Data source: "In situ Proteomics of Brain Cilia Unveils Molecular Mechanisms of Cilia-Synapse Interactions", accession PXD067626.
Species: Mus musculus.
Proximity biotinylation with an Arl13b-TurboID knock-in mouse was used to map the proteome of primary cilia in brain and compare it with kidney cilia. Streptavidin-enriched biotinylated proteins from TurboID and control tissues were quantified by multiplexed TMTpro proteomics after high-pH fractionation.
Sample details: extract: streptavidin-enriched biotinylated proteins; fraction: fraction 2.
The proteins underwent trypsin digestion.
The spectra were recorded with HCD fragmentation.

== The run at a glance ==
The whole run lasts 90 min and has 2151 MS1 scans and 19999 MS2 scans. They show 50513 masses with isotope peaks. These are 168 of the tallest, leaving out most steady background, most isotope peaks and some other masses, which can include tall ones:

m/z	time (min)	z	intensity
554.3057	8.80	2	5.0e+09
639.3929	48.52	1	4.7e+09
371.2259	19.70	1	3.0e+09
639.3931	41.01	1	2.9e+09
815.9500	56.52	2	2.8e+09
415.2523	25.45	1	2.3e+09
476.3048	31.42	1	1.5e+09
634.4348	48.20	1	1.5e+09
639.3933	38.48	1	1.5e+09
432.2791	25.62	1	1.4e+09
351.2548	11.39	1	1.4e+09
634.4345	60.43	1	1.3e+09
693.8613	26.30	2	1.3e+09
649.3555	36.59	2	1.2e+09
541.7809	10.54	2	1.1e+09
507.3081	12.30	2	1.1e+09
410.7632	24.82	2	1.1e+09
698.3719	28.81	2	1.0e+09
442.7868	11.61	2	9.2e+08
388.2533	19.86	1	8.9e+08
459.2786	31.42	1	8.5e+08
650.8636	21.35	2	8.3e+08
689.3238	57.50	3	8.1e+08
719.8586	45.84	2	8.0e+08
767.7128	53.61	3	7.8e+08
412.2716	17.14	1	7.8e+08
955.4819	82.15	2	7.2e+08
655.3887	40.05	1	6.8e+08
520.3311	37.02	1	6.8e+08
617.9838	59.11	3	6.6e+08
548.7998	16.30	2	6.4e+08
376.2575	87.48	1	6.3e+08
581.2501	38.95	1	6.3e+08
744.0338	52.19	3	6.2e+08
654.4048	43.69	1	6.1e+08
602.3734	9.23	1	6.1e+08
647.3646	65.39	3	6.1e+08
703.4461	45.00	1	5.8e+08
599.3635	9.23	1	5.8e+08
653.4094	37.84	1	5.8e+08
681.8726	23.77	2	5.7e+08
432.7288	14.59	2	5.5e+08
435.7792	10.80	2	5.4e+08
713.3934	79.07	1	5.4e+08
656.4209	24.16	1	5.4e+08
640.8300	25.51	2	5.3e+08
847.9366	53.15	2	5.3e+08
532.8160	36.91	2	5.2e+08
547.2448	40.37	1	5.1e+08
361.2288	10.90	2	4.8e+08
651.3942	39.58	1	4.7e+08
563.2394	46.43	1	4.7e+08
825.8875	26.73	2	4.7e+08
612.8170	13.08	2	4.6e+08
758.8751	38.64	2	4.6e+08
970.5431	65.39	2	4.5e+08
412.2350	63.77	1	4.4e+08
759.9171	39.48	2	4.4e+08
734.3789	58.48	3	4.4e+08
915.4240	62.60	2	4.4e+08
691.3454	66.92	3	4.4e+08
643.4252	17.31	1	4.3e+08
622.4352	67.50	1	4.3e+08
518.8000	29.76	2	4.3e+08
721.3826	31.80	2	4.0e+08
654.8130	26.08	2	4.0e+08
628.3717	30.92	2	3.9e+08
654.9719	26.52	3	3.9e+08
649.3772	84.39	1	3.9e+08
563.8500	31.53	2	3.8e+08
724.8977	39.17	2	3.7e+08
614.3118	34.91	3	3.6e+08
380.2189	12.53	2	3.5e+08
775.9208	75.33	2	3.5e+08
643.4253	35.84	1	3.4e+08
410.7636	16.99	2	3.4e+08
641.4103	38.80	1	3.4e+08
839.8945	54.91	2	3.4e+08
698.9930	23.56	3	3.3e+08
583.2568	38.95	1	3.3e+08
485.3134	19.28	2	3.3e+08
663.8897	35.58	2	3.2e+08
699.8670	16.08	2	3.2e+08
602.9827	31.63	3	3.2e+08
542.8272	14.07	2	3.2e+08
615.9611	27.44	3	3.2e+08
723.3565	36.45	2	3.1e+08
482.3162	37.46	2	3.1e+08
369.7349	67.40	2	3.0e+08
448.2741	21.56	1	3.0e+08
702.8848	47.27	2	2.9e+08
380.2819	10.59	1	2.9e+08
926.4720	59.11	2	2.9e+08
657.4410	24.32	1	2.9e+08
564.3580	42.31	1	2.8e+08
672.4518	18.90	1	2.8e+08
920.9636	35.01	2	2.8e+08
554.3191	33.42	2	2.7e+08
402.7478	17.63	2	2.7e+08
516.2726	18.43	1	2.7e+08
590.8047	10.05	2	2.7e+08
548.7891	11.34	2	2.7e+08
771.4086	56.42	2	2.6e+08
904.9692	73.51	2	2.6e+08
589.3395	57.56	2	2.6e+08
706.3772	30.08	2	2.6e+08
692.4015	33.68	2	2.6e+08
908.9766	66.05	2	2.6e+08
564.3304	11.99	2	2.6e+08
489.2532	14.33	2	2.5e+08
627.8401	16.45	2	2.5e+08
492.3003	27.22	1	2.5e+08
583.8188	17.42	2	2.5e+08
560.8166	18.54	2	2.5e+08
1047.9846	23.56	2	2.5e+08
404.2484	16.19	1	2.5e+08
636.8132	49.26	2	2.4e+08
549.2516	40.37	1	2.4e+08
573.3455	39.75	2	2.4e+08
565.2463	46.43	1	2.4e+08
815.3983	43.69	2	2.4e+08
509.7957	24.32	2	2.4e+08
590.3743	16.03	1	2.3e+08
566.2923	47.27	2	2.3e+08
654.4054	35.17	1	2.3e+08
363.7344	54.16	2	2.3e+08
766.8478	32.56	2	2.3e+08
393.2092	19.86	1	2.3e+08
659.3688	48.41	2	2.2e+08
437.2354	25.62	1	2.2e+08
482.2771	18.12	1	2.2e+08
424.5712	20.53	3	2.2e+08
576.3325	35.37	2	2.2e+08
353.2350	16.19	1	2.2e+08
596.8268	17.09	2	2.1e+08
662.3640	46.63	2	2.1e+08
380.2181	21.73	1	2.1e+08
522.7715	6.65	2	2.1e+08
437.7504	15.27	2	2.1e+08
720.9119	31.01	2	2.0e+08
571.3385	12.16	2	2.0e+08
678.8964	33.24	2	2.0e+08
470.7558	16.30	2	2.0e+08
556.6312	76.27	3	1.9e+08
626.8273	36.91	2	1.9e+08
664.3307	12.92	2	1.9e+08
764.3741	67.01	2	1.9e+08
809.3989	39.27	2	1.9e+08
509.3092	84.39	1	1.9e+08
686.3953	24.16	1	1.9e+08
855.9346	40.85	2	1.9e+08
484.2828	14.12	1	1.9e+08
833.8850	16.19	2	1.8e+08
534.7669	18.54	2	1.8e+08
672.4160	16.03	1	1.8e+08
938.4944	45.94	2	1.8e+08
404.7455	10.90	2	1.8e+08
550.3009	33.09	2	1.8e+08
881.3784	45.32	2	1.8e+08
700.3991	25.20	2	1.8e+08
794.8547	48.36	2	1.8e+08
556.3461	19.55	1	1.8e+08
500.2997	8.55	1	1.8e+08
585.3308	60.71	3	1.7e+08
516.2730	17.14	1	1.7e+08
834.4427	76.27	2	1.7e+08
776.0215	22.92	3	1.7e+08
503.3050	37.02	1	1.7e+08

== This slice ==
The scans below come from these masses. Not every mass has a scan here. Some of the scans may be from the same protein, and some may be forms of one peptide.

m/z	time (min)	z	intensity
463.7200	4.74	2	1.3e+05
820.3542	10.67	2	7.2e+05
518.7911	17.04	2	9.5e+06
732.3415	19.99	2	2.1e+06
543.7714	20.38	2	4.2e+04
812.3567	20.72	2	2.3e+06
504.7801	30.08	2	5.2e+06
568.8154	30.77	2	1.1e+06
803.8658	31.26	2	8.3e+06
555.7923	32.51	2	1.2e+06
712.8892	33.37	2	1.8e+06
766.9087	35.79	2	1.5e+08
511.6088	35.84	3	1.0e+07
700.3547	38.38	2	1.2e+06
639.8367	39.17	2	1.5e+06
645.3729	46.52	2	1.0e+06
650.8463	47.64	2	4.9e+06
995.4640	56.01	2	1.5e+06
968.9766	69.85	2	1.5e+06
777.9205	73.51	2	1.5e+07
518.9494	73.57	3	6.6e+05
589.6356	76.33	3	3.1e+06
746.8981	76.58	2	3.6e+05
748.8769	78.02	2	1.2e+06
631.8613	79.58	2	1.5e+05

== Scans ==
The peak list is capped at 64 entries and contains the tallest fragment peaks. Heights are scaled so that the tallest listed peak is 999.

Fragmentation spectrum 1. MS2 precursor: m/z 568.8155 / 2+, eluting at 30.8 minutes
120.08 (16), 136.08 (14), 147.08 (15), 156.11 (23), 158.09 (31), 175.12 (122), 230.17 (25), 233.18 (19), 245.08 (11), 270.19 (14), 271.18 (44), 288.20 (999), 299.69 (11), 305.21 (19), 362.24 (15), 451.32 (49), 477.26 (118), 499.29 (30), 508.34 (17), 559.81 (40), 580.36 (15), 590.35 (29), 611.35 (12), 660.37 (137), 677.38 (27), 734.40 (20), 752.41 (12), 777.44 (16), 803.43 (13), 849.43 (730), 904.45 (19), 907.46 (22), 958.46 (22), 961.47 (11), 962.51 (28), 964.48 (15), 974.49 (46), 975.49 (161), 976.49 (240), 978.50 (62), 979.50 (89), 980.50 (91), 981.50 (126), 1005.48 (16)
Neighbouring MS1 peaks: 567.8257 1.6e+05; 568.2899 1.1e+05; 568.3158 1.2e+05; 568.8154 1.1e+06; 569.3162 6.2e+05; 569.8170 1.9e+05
Interpretation: [+304.2071]-GDLSGDLR (very high)
Protein: Acyl-coenzyme A thioesterase 8 (Acot8, P58137)
Fragment ions: y1 (175.12); y2 (288.20); y6 (660.37); b1 (362.24); b2 (477.26); b3 (590.35); b4 (677.38); b5 (734.40); b6 (849.43); b7 (962.51); y1-NH3 (158.09); y2-H2O (270.19); y2-NH3 (271.18); p-H2O++ (559.81); cleaved tag (305.21)

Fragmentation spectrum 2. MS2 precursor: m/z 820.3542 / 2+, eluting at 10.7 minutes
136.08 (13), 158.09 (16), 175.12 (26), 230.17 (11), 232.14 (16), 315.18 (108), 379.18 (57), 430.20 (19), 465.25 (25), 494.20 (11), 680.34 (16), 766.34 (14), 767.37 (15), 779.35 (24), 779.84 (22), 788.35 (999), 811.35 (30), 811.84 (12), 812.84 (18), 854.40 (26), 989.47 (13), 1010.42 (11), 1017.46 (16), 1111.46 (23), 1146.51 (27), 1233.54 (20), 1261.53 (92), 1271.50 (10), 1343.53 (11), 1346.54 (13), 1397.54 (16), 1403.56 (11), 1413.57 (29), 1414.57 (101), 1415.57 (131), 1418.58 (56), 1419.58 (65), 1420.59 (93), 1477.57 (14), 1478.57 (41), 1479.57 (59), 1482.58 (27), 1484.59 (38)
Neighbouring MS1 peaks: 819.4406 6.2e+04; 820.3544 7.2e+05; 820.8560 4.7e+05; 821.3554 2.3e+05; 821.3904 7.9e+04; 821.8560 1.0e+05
Interpretation: [+304.2071]-C[+57.0215]TNSSYEDM[+15.9949]GR (very high)
Protein: Aconitate hydratase, mitochondrial (Aco2, Q99KI0)
Fragment ions: y1 (175.12); y2 (232.14); y3 (379.18); y4 (494.20); b1 (465.25); b3 (680.34); b4 (767.37); b5 (854.40); b6 (1017.46); b7 (1146.51); b8 (1261.53); y1-NH3 (158.09); y3-CH4SO (315.18); y4-CH4SO (430.20); y9-CH4SO (1010.42); y10-CH4SO (1111.46); a6 (989.47); a8 (1233.54); p-CH4SO++ (788.35); p-H2O++ (811.35); p-NH3++ (811.84); immonium Y (136.08)

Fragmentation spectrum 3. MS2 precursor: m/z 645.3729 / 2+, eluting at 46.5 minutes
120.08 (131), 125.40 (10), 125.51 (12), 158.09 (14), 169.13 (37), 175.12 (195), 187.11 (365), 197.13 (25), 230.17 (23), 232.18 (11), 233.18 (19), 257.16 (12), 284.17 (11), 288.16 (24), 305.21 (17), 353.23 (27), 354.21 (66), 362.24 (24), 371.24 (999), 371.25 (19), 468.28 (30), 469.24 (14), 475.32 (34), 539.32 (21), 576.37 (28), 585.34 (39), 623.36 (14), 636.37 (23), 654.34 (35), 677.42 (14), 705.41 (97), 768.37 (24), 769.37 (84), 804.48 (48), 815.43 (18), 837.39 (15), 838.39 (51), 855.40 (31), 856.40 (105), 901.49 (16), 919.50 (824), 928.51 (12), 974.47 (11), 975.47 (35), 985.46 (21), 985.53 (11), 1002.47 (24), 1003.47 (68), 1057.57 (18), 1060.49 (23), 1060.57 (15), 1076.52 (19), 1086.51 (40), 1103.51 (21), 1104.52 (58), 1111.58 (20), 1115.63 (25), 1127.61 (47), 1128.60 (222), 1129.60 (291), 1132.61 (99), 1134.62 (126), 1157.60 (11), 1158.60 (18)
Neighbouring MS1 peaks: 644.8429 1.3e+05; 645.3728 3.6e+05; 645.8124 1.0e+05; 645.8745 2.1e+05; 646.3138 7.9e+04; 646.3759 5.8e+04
Interpretation: [+304.2071]-GLTEVDPVR (very high)
Protein: Elongator complex protein 1 (Elp1, Q7TT37)
Fragment ions: y1 (175.12); y3 (371.24); y5 (585.34); y7 (815.43); y8 (928.51); b1 (362.24); b2 (475.32); b3 (576.37); b4 (705.41); b5 (804.48); b6 (919.50); b8 (1115.63); y1-NH3 (158.09); y2-NH3 (257.16); y3-H2O (353.23); y3-NH3 (354.21); y4-NH3 (469.24); b6-H2O (901.49); a4 (677.42); p-H2O++ (636.37); PV-CO internal (169.13); PV internal (197.13); cleaved tag (305.21)

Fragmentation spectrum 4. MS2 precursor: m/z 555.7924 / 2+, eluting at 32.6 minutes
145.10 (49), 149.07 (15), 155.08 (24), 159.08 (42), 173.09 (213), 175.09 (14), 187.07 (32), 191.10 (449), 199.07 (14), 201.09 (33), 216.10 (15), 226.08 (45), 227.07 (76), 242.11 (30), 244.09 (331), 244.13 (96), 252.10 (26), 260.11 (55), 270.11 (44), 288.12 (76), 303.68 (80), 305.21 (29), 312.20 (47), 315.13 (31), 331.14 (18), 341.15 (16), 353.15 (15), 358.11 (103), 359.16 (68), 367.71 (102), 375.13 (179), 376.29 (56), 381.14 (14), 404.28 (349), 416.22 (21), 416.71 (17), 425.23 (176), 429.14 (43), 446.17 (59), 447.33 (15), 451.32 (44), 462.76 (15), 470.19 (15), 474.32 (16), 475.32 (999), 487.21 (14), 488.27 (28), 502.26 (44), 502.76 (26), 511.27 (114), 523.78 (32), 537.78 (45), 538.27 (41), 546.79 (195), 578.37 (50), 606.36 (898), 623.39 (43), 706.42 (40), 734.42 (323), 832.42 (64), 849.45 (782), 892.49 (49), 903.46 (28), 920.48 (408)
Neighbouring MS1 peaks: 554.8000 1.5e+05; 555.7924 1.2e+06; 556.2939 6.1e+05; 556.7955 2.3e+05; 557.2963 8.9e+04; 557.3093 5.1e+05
Interpretation: [+304.2071]-VAMQDATA (very high)
Protein: Aconitate hydratase, mitochondrial (Aco2, Q99KI0)
Fragment ions: y2 (191.10); b1 (404.28); b2 (475.32); b3 (606.36); b4 (734.42); b5 (849.45); b6 (920.48); y2-H2O (173.09); y3-H2O (244.13); y4-H2O (359.16); y5-H2O (487.21); b5-NH3 (832.42); b6-NH3 (903.46); a1 (376.29); a2 (447.33); a3 (578.37); a4 (706.42); a6 (892.49); p-H2O++ (546.79); DA-CO internal (159.08); DA internal (187.07); QD-CO internal (216.10); QD internal (244.09); MQ internal (260.11); DAT-H2O internal (270.11); DAT internal (288.12); QDA internal (315.13); AMQ internal (331.14); MQD internal (375.13); AMQD internal (446.17); cleaved tag (305.21)

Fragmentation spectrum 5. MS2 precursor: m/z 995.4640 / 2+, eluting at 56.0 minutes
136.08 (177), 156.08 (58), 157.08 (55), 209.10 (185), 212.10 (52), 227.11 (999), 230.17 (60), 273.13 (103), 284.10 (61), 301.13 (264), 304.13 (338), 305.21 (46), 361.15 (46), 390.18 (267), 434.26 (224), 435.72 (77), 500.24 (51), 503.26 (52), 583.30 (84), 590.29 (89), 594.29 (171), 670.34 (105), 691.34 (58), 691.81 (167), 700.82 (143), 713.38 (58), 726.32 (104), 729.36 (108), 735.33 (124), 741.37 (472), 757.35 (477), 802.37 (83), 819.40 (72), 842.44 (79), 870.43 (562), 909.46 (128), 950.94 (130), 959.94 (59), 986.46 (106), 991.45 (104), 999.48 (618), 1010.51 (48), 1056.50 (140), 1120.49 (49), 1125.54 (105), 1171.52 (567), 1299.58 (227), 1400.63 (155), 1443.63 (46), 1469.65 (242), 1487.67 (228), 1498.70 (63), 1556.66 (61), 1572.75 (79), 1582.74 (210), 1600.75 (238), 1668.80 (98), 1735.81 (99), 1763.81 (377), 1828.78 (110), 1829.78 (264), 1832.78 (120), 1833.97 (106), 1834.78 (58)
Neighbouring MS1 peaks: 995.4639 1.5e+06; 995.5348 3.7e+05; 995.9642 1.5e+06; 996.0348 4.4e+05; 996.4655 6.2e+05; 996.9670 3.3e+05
Interpretation: [+304.2071]-EC[+57.0215]YLEGDQTSLYHA (very high)
Protein: Vacuolar protein sorting-associated protein 33A (Vps33a, Q9D2N9)
Fragment ions: y2 (227.11); y3 (390.18); y4 (503.26); y5 (590.29); y6 (691.34); y7 (819.40); y9 (991.45); y10 (1120.49); y13 (1556.66); b1 (434.26); b2 (594.29); b3 (757.35); b4 (870.43); b5 (999.48); b6 (1056.50); b7 (1171.52); b8 (1299.58); b9 (1400.63); b10 (1487.67); b11 (1600.75); b12 (1763.81); b13++ (950.94); y2-H2O (209.10); y7-NH3 (802.37); b10-H2O (1469.65); b11-H2O (1582.74); a3 (729.36); a4 (842.44); a11 (1572.75); a12 (1735.81); p-H2O++ (986.46); YH-CO internal (273.13); YH internal (301.13); immonium Y (136.08); cleaved tag (305.21)

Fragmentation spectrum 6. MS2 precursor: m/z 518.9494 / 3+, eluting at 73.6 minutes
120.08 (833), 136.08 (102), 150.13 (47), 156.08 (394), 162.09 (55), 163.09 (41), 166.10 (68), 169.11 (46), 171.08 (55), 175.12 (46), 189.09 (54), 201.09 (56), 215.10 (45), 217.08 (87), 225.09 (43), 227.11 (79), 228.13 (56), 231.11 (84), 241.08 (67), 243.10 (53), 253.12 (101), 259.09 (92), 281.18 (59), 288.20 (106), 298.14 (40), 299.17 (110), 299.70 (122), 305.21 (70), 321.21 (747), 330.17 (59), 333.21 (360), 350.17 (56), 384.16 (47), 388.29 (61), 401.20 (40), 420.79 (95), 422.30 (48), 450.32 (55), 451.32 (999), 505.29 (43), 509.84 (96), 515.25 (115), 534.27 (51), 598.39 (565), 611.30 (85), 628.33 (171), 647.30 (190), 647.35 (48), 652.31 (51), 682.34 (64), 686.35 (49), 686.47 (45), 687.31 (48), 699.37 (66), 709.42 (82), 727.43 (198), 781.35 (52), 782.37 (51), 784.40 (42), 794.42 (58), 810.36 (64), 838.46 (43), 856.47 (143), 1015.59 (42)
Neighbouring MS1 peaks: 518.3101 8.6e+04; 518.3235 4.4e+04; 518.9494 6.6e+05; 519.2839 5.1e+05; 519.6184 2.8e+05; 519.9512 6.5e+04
Interpretation: TDIANLAEEFK[+304.2071] (very high)
Protein: Aconitate hydratase, mitochondrial (Aco2, Q99KI0)
Fragment ions: y1 (451.32); y2 (598.39); y2++ (299.70); y3 (727.43); y4 (856.47); b2 (217.08); b3 (330.17); b4 (401.20); b5 (515.25); b6 (628.33); b7 (699.37); y3-H2O (709.42); y4-H2O (838.46); b6-NH3 (611.30); b7-NH3 (682.34); a2 (189.09); AE internal (201.09); NL internal (228.13); EE-H2O internal (241.08); EE internal (259.09); IAN internal (299.17); immonium F (120.08); cleaved tag (305.21)

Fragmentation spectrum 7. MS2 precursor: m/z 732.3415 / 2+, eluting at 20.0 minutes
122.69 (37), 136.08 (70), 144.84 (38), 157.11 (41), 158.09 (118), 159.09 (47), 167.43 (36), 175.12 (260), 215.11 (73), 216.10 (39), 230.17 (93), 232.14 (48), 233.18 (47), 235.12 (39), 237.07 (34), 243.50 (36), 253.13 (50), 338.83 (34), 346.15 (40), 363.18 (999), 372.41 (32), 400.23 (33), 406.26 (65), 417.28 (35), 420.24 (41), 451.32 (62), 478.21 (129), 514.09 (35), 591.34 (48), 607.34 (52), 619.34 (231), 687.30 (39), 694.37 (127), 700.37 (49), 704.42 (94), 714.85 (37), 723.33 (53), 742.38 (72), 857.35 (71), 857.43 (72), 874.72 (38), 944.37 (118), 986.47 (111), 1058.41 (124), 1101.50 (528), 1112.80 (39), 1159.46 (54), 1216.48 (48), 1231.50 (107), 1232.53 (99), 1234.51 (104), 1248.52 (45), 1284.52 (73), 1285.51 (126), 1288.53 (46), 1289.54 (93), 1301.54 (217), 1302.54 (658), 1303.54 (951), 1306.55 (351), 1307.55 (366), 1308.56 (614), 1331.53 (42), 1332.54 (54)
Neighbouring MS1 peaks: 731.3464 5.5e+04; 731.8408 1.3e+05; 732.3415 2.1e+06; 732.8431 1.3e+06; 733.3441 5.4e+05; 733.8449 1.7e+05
Interpretation: [+304.2071]-TNSSYEDMGR (very high)
Protein: Aconitate hydratase, mitochondrial (Aco2, Q99KI0)
Fragment ions: y1 (175.12); y2 (232.14); y3 (363.18); y4 (478.21); y7 (857.35); y8 (944.37); y9 (1058.41); b1 (406.26); b3 (607.34); b4 (694.37); b5 (857.43); b6 (986.47); b7 (1101.50); b8 (1232.53); b9 (1289.54); y1-H2O (157.11); y1-NH3 (158.09); y2-NH3 (215.11); y3-NH3 (346.15); p-H2O++ (723.33); immonium Y (136.08)

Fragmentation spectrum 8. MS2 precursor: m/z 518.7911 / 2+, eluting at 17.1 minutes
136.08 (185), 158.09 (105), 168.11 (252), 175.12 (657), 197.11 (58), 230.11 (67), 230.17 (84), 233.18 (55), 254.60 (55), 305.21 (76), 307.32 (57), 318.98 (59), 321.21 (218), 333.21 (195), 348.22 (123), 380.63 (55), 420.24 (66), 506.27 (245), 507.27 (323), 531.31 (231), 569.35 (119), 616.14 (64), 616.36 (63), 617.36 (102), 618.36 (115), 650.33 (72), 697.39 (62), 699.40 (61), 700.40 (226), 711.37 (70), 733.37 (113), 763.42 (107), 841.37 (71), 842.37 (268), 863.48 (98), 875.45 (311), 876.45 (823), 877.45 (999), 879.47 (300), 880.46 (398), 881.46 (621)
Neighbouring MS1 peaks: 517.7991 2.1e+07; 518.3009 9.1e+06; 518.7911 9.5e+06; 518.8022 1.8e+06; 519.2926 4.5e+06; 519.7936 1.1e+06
Interpretation: unidentified

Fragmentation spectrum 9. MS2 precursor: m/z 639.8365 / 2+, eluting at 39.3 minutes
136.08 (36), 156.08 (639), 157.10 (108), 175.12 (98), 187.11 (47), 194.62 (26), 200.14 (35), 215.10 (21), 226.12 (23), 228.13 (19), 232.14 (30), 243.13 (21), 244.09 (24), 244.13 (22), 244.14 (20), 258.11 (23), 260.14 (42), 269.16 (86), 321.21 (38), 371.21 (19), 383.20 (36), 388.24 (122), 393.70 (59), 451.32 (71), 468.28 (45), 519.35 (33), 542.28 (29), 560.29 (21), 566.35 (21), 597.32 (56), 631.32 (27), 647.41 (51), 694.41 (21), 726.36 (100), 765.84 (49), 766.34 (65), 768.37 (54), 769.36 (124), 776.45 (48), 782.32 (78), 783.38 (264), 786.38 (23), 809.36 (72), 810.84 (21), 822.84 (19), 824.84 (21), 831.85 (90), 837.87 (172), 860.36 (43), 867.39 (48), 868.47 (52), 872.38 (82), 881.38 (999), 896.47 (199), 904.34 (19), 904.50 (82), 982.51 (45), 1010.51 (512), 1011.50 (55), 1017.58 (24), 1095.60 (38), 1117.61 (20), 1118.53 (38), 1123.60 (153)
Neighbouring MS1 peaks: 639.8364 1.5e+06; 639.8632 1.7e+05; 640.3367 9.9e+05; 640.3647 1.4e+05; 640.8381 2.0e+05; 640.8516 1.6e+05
Interpretation: [+304.2071]-YEEGINIH (very high)
Protein: Cleavage stimulation factor subunit 3 (Cstf3, Q99LI7)
Fragment ions: y1 (156.08); y2 (269.16); y3 (383.20); b1 (468.28); b2 (597.32); b3 (726.36); b4 (783.38); b5 (896.47); b6 (1010.51); b7 (1123.60); a5 (868.47); a6 (982.51); a7 (1095.60); p-NH3++ (631.32); immonium Y (136.08)

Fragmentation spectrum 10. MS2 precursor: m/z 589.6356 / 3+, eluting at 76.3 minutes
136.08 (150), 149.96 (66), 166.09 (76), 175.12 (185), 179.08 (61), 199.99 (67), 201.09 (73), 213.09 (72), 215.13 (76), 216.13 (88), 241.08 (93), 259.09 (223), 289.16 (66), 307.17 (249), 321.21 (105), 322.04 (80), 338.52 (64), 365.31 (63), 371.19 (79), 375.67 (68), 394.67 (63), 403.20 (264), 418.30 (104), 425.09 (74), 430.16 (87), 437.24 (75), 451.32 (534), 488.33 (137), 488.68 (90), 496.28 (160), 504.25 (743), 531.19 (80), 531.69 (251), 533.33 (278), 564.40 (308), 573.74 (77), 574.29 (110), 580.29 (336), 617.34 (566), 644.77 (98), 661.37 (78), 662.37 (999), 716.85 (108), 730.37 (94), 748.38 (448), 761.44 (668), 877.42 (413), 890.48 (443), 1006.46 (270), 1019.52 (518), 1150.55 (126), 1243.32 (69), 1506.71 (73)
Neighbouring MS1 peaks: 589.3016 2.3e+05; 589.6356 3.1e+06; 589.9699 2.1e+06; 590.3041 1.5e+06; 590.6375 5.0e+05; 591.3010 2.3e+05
Interpretation: [+304.2071]-IDEVEEMLTNNR (very high)
Protein: NADH dehydrogenase [ubiquinone] iron-sulfur protein 2, mitochondrial (Ndufs2, Q91WD5)
Fragment ions: y1 (175.12); y2 (289.16); y3 (403.20); y4 (504.25); y5 (617.34); y6 (748.38); y7 (877.42); y8 (1006.46); b1 (418.30); b2 (533.33); b3 (662.37); b4 (761.44); b5 (890.48); b6 (1019.52); y6-H2O (730.37); EE-H2O internal (241.08); EE internal (259.09)

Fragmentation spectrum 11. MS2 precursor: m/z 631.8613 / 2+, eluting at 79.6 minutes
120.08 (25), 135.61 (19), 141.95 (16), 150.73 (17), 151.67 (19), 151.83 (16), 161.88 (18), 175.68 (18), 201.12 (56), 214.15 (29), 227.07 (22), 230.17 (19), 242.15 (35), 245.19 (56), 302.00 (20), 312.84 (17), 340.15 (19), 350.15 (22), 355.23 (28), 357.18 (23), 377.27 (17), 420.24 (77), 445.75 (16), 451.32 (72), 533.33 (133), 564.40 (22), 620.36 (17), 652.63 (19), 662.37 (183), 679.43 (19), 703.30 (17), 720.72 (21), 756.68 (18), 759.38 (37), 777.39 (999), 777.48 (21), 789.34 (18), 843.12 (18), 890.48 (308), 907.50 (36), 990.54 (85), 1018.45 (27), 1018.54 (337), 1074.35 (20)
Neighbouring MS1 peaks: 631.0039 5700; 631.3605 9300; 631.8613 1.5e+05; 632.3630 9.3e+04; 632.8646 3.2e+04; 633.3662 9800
Interpretation: [+304.2071]-DLEDLQIL (very high)
Protein: Aconitate hydratase, mitochondrial (Aco2, Q99KI0)
Fragment ions: y2 (245.19); b1 (420.24); b2 (533.33); b3 (662.37); b4 (777.39); b5 (890.48); b6 (1018.54); y3-H2O (355.23); b4-H2O (759.38); a6 (990.54); LQ-CO internal (214.15); LQ internal (242.15); DLQ internal (357.18)

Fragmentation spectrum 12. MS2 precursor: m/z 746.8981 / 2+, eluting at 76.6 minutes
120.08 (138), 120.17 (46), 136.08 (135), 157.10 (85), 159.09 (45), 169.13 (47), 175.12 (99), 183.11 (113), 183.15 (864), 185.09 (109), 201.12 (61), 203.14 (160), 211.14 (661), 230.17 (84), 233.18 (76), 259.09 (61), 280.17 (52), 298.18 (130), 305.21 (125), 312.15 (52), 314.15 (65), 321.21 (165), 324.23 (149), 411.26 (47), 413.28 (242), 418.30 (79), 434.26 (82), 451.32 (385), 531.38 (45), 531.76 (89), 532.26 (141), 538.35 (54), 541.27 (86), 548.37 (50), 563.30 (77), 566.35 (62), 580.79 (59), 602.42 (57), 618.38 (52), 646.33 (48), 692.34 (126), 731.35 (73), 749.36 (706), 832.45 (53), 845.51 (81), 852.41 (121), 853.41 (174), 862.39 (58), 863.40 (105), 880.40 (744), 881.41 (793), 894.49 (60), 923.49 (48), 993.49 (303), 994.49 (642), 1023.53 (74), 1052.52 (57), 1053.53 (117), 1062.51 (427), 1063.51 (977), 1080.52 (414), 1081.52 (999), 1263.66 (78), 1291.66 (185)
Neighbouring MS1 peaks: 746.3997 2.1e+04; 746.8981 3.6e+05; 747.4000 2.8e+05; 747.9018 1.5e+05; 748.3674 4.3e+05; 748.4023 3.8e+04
Interpretation: [+304.2071]-EEEGMLSPILA (very high)
Protein: AP-1 complex subunit mu-1 (Ap1m1, P35585)
Fragment ions: y2 (203.14); y4 (413.28); b1 (434.26); b2 (563.30); b3 (692.34); b4 (749.36); b5 (880.40); b6 (993.49); b7 (1080.52); b4-H2O (731.35); b5-H2O (862.39); b7-H2O (1062.51); a5 (852.41); a7 (1052.52); LSP-H2O internal (280.17); LSP internal (298.18); PIL internal (324.23); LSPI internal (411.26); cleaved tag (305.21); b5 M+1 (881.41)

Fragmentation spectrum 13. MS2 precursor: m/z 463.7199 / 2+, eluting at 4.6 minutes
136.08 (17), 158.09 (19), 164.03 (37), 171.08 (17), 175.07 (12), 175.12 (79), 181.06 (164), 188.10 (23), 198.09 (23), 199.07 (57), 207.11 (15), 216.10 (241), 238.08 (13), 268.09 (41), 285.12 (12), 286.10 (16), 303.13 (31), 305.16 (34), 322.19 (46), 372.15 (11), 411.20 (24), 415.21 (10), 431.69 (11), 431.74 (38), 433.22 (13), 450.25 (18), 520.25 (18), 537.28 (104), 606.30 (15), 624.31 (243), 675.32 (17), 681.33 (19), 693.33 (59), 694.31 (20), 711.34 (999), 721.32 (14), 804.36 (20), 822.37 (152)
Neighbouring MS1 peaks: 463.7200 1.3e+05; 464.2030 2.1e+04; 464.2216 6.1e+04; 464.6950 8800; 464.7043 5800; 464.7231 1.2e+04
Interpretation: SQSSSQFR (very high)
Protein: Serine/threonine-protein phosphatase 2A 56 kDa regulatory subunit epsilon isoform (Ppp2r5e, Q61151)
Fragment ions: y1 (175.12); y2 (322.19); y3 (450.25); y4 (537.28); y5 (624.31); y6 (711.34); b2 (216.10); b3 (303.13); y1-NH3 (158.09); y2-NH3 (305.16); y3-NH3 (433.22); y4-NH3 (520.25); y5-H2O (606.30); y6-H2O (693.33); y6-NH3 (694.31); y7-NH3 (822.37); y7-H2O++ (411.20); b2-H2O (198.09); b2-NH3 (199.07); b3-H2O (285.12); b3-NH3 (286.10); b4-H2O (372.15); a2 (188.10); SS internal (175.07)

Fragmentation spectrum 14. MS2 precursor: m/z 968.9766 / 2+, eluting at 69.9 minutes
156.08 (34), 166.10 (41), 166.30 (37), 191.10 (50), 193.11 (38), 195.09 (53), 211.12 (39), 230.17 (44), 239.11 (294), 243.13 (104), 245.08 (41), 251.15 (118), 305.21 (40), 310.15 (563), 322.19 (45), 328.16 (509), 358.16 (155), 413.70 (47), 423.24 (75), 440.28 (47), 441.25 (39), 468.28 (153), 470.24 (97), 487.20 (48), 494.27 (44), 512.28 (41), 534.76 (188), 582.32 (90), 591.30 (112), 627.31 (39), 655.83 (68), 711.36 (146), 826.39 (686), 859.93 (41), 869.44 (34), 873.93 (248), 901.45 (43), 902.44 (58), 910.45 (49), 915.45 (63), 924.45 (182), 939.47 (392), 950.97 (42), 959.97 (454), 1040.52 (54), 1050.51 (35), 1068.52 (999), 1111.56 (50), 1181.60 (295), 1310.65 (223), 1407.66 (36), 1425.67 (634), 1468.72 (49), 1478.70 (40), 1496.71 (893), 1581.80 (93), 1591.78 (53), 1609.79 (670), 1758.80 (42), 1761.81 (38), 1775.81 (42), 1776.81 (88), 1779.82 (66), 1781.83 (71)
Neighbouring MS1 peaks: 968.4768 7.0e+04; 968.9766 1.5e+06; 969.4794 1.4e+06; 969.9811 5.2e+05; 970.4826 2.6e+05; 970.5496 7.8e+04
Interpretation: [+304.2071]-YNEDLELEDAIHTA (very high)
Protein: Proteasome subunit alpha type-2 (Psma2, P49722)
Fragment ions: y2 (191.10); y3 (328.16); y4 (441.25); y5 (512.28); y6 (627.31); y8 (869.44); y10 (1111.56); b1 (468.28); b2 (582.32); b3 (711.36); b4 (826.39); b5 (939.47); b6 (1068.52); b7 (1181.60); b8 (1310.65); b9 (1425.67); b10 (1496.71); b11 (1609.79); b12++ (873.93); b13++ (924.45); y3-H2O (310.15); y4-H2O (423.24); y5-H2O (494.27); b6-H2O (1050.51); b9-H2O (1407.66); b10-H2O (1478.70); b11-H2O (1591.78); b13-H2O++ (915.45); a1 (440.28); a6 (1040.52); a10 (1468.72); a11 (1581.80); p-H2O++ (959.97); HT-CO internal (211.12); HT internal (239.11); LE internal (243.13); ED internal (245.08); IH internal (251.15); AIH internal (322.19); EDL internal (358.16); EDLE internal (487.20); cleaved tag (305.21)

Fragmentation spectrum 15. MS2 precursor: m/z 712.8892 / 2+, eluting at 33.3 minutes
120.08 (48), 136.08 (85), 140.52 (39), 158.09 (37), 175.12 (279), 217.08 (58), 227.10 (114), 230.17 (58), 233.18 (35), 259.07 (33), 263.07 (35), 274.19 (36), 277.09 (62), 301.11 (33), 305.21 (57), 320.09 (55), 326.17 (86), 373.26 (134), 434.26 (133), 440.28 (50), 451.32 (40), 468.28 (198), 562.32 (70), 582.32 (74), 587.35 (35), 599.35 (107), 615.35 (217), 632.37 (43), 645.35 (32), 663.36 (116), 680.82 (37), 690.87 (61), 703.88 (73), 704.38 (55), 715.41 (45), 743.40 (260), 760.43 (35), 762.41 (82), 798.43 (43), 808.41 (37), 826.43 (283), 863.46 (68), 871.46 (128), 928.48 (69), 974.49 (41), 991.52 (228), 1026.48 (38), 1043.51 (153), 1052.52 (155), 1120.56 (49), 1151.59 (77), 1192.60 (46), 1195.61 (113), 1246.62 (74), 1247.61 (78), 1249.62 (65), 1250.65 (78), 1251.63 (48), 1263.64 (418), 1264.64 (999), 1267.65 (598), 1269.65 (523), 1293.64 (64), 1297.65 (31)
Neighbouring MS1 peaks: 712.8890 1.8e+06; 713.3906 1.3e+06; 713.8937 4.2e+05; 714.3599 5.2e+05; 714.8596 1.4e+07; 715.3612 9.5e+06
Interpretation: [+304.2071]-EQTYPEVVR (very high)
Protein: Serine/threonine-protein phosphatase 2A 56 kDa regulatory subunit epsilon isoform (Ppp2r5e, Q61151)
Fragment ions: y1 (175.12); y2 (274.19); y3 (373.26); y5 (599.35); y6 (762.41); y7 (863.46); y8 (991.52); b1 (434.26); b2 (562.32); b3 (663.36); b4 (826.43); b6 (1052.52); b7 (1151.59); b8 (1250.65); y1-NH3 (158.09); y5-NH3 (582.32); y8-NH3 (974.49); b3-H2O (645.35); b4-H2O (808.41); a4 (798.43); p-H2O++ (703.88); p-NH3++ (704.38); PEV internal (326.17); immonium Y (136.08); cleaved tag (305.21)

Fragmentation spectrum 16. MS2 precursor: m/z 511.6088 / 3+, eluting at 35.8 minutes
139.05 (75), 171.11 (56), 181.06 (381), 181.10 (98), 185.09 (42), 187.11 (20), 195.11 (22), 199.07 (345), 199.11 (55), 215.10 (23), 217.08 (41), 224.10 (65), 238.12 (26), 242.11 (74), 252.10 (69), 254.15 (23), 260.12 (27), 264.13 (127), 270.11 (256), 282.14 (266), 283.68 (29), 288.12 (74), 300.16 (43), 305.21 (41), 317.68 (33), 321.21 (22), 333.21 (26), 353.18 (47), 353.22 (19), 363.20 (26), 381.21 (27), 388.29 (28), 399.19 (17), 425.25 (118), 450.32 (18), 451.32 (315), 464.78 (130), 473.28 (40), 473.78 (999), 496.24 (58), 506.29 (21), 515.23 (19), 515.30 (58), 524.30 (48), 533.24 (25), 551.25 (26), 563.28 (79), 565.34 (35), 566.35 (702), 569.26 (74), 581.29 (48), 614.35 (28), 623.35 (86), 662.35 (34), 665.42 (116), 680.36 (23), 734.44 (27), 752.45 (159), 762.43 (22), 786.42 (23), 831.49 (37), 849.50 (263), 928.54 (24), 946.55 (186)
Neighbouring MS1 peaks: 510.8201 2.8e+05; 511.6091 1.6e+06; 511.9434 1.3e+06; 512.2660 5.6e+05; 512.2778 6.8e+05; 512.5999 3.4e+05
Interpretation: [+42.0106]-SSAPTTPPSVDK[+304.2071] (very high)
Protein: Serine/threonine-protein phosphatase 2A 56 kDa regulatory subunit epsilon isoform (Ppp2r5e, Q61151)
Fragment ions: y1 (451.32); y2 (566.35); y2++ (283.68); y3 (665.42); y3++ (333.21); y4 (752.45); y5 (849.50); y5++ (425.25); y6 (946.55); y6++ (473.78); y7++ (524.30); y9++ (623.35); b2 (217.08); b3 (288.12); y4-H2O (734.44); y5-H2O (831.49); y6-H2O (928.54); y6-H2O++ (464.78); y7-H2O++ (515.30); y9-H2O++ (614.35); b2-H2O (199.07); b3-H2O (270.11); b6-H2O (569.26); a3 (260.12); PT-CO internal (171.11); PT-H2O internal (181.10); PS internal (185.09); SV internal (187.11); PP internal (195.11); PT internal (199.11); VD internal (215.10); PPS-H2O internal (264.13); PPS internal (282.14); PTT internal (300.16); PPSV internal (381.21); PSVD internal (399.19); PPSVD internal (496.24); PTTPPS internal (581.29); cleaved tag (305.21)

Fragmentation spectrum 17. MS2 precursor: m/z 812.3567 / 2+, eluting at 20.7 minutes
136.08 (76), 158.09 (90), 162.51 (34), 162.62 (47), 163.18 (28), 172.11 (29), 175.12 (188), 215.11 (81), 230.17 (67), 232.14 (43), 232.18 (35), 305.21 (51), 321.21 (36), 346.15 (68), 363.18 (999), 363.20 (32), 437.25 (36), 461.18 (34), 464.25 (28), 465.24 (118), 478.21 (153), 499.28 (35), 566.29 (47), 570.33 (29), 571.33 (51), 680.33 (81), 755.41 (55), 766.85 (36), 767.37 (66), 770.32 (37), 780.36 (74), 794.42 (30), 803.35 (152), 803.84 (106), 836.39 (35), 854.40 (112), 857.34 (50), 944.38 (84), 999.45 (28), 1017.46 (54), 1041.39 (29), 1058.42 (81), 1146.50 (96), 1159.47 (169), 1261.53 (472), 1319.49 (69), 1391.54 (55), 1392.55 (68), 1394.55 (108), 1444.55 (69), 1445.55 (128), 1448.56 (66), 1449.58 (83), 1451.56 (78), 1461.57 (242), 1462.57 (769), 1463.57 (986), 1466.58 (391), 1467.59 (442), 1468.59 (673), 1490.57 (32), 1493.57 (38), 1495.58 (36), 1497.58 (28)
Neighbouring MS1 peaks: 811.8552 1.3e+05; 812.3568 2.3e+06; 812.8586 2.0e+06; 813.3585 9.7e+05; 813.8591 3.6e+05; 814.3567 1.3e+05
Compared with scan 2, this peptide measures about 15.99 Da lighter. Shared peaks include scan 2's b3, b4, b5, b6, b7, b8, y1 and y2. Shifted by that mass: scan 2's y3 to 363.18, y4 to 478.21.
Interpretation: [+304.2071]-C[+57.0215]TNSSYEDMGR (very high)
Protein: Aconitate hydratase, mitochondrial (Aco2, Q99KI0)
Fragment ions: y1 (175.12); y2 (232.14); y3 (363.18); y4 (478.21); y6 (770.32); y7 (857.34); y8 (944.38); y9 (1058.42); y10 (1159.47); b1 (465.24); b2 (566.29); b3 (680.33); b4 (767.37); b5 (854.40); b6 (1017.46); b7 (1146.50); b8 (1261.53); y1-NH3 (158.09); y2-NH3 (215.11); y3-NH3 (346.15); y4-NH3 (461.18); y9-NH3 (1041.39); b5-H2O (836.39); b6-H2O (999.45); a1 (437.25); p-H2O++ (803.35); p-NH3++ (803.84); immonium Y (136.08); cleaved tag (305.21)

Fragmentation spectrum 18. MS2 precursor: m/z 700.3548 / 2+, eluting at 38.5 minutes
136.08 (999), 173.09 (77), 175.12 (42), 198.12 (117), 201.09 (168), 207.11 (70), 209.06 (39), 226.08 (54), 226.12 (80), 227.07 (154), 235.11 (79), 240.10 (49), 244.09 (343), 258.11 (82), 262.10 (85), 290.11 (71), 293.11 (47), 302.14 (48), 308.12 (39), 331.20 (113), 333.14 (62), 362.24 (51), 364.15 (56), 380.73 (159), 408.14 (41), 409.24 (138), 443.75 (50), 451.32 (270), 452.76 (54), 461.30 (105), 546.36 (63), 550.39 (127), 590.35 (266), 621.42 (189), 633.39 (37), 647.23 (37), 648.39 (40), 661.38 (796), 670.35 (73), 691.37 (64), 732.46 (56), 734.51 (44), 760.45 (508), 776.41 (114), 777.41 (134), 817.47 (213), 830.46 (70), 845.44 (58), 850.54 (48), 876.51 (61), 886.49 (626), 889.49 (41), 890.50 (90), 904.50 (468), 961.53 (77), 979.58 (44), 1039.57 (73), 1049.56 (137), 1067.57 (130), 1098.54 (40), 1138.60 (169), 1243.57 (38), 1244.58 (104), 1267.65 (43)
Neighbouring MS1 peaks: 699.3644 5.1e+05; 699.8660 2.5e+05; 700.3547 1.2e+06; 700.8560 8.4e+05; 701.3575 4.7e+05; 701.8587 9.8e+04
Interpretation: [+304.2071]-GVEAVGSYAEN (very high)
Protein: Cleavage stimulation factor subunit 3 (Cstf3, Q99LI7)
Fragment ions: y2 (262.10); y3 (333.14); b1 (362.24); b2 (461.30); b3 (590.35); b4 (661.38); b5 (760.45); b6 (817.47); b7 (904.50); b8 (1067.57); b9 (1138.60); b10 (1267.65); y2-H2O (244.09); b7-H2O (886.49); b8-H2O (1049.56); a4 (633.39); a5 (732.46); a7 (876.51); a8 (1039.57); EA-CO internal (173.09); EA internal (201.09); YA-CO internal (207.11); YA internal (235.11); GSY-H2O internal (290.11); GSY internal (308.12); YAE internal (364.15); immonium Y (136.08)

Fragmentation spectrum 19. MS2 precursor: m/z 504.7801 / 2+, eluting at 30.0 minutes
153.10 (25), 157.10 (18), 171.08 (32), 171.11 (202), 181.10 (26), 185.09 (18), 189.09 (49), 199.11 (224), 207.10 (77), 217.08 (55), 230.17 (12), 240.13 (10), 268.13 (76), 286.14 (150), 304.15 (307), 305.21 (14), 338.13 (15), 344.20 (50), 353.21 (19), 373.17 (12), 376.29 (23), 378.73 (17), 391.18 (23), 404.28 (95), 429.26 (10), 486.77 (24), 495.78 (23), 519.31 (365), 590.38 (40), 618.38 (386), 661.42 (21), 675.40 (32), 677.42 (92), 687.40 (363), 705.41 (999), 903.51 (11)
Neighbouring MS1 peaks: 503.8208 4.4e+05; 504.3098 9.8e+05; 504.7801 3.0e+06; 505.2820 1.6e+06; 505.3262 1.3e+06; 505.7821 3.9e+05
Interpretation: [+304.2071]-VDVSPTS (very high)
Protein: Aconitate hydratase, mitochondrial (Aco2, Q99KI0)
Fragment ions: y2 (207.10); y3 (304.15); y4 (391.18); b1 (404.28); b2 (519.31); b3 (618.38); b4 (705.41); b6 (903.51); y2-H2O (189.09); y3-H2O (286.14); y4-H2O (373.17); b4-H2O (687.40); a1 (376.29); a3 (590.38); a4 (677.42); p-H2O++ (495.78); SP-CO internal (157.10); PT-CO internal (171.11); PT-H2O internal (181.10); SP internal (185.09); PT internal (199.11); cleaved tag (305.21)

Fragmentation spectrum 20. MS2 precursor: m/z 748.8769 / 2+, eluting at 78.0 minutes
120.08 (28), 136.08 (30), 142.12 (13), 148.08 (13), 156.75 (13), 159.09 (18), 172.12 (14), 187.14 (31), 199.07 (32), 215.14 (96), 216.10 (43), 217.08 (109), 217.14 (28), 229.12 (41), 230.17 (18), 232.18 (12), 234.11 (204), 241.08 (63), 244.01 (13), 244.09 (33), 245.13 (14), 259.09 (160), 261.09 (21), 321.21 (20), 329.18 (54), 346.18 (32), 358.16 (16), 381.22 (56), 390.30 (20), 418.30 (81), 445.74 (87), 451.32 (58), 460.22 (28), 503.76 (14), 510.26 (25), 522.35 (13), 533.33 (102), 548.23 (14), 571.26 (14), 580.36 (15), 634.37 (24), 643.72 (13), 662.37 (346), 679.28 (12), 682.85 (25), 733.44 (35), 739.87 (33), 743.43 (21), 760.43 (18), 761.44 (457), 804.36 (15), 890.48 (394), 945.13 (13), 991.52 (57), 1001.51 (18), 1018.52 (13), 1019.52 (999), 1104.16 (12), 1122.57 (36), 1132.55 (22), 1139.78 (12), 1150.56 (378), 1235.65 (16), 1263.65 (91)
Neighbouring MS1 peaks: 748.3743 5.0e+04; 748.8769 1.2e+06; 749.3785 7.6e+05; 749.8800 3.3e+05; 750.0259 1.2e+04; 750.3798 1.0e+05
Relative to scan 10, the neutral mass is about 270.15 Da lighter. The peaks in common include that scan's b1, b2, b3, b4, b5 and b6. Shifted by that mass: that scan's y4 to 234.11 (y2 here).
Interpretation: [+304.2071]-IDEVEEMLTN (very high)
Protein: NADH dehydrogenase [ubiquinone] iron-sulfur protein 2, mitochondrial (Ndufs2, Q91WD5)
Fragment ions: y2 (234.11); b1 (418.30); b2 (533.33); b3 (662.37); b4 (761.44); b5 (890.48); b6 (1019.52); b7 (1150.56); b8 (1263.65); y2-H2O (216.10); y2-NH3 (217.08); y3-H2O (329.18); y4-H2O (460.22); b4-H2O (743.43); b6-H2O (1001.51); b7-H2O (1132.55); a1 (390.30); a3 (634.37); a4 (733.44); a6 (991.52); a7 (1122.57); a8 (1235.65); p-H2O++ (739.87); LT-CO internal (187.14); LT internal (215.14); ML-CO internal (217.14); EV internal (229.12); EE-H2O internal (241.08); ML internal (245.13); EE internal (259.09); EM internal (261.09); MLT internal (346.18); EVE internal (358.16)

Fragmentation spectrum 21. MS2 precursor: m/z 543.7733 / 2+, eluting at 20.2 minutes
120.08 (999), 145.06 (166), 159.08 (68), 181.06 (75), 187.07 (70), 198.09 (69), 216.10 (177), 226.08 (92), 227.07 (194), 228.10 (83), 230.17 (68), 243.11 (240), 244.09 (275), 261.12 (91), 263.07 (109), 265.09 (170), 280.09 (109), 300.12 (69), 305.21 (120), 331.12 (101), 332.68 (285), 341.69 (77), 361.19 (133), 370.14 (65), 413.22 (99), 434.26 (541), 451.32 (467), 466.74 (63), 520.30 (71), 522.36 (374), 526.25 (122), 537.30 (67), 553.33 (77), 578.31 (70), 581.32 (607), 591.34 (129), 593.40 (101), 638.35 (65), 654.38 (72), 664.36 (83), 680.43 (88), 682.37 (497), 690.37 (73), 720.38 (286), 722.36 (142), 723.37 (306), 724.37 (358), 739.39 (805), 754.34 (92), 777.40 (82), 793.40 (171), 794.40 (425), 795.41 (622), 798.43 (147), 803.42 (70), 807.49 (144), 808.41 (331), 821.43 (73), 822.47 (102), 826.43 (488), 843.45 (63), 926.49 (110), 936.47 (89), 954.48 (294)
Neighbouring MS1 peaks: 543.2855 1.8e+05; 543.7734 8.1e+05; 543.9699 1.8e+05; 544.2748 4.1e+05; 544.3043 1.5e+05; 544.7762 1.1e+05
Interpretation: [+304.2071]-EFTGSQN (very high)
Protein: Vacuolar protein sorting-associated protein 33A (Vps33a, Q9D2N9)
Fragment ions: y2 (261.12); b1 (434.26); b2 (581.32); b3 (682.37); b4 (739.39); b5 (826.43); b6 (954.48); y2-H2O (243.11); y2-NH3 (244.09); y3-NH3 (331.12); b3-H2O (664.36); b5-H2O (808.41); b6-H2O (936.47); a2 (553.33); a3 (654.38); a5 (798.43); a6 (926.49); GS internal (145.06); TG internal (159.08); SQ-H2O internal (198.09); SQ internal (216.10); immonium F (120.08); cleaved tag (305.21)

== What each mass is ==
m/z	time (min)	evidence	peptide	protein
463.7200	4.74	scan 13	SQSSSQFR	Ppp2r5e
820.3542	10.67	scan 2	[+304.2071]-C[+57.0215]TNSSYEDM[+15.9949]GR	Aco2
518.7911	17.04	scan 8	unknown	-
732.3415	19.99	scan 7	[+304.2071]-TNSSYEDMGR	Aco2
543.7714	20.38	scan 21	[+304.2071]-EFTGSQN	Vps33a
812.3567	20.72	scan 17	[+304.2071]-C[+57.0215]TNSSYEDMGR	Aco2
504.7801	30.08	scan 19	[+304.2071]-VDVSPTS	Aco2
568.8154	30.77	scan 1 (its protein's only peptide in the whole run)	[+304.2071]-GDLSGDLR	Acot8 (rests on one peptide)
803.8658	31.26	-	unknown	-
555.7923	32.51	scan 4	[+304.2071]-VAMQDATA	Aco2
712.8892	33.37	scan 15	[+304.2071]-EQTYPEVVR	Ppp2r5e
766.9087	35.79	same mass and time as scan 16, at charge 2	[+42.0106]-SSAPTTPPSVDK[+304.2071]	Ppp2r5e
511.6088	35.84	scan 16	[+42.0106]-SSAPTTPPSVDK[+304.2071]	Ppp2r5e
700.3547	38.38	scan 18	[+304.2071]-GVEAVGSYAEN	Cstf3
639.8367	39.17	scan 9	[+304.2071]-YEEGINIH	Cstf3
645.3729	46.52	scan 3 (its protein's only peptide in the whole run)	[+304.2071]-GLTEVDPVR	Elp1 (rests on one peptide)
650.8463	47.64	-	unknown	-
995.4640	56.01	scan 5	[+304.2071]-EC[+57.0215]YLEGDQTSLYHA	Vps33a
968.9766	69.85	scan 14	[+304.2071]-YNEDLELEDAIHTA	Psma2
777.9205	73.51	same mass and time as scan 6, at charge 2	TDIANLAEEFK[+304.2071]	Aco2
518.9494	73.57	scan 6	TDIANLAEEFK[+304.2071]	Aco2
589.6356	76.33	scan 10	[+304.2071]-IDEVEEMLTNNR	Ndufs2
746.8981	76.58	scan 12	[+304.2071]-EEEGMLSPILA	Ap1m1
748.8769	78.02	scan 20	[+304.2071]-IDEVEEMLTN	Ndufs2
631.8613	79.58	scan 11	[+304.2071]-DLEDLQIL	Aco2

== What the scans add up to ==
- Scans 2, 4, 6, 7, 11, 17 and 19: 6 peptides of Aconitate hydratase, mitochondrial (Aco2, Q99KI0). These scans cover residues 96-103, 313-323, 385-395, 556-562 and 578-585 of its 780 residues.
- Scans 5 and 21: 2 peptides of Vacuolar protein sorting-associated protein 33A (Vps33a, Q9D2N9). These scans cover residues 162-175 and 212-218 of its 598 residues.
- Scans 9 and 18: 2 peptides of Cleavage stimulation factor subunit 3 (Cstf3, Q99LI7). These scans cover residues 152-162 and 193-200 of its 717 residues.
- Scans 10 and 20: 2 peptides of NADH dehydrogenase [ubiquinone] iron-sulfur protein 2, mitochondrial (Ndufs2, Q91WD5). These scans cover residues 255-266 of its 463 residues.
- Scans 13, 15 and 16: 3 peptides of Serine/threonine-protein phosphatase 2A 56 kDa regulatory subunit epsilon isoform (Ppp2r5e, Q61151). These scans cover residues 2-13, 30-37 and 109-117 of its 467 residues.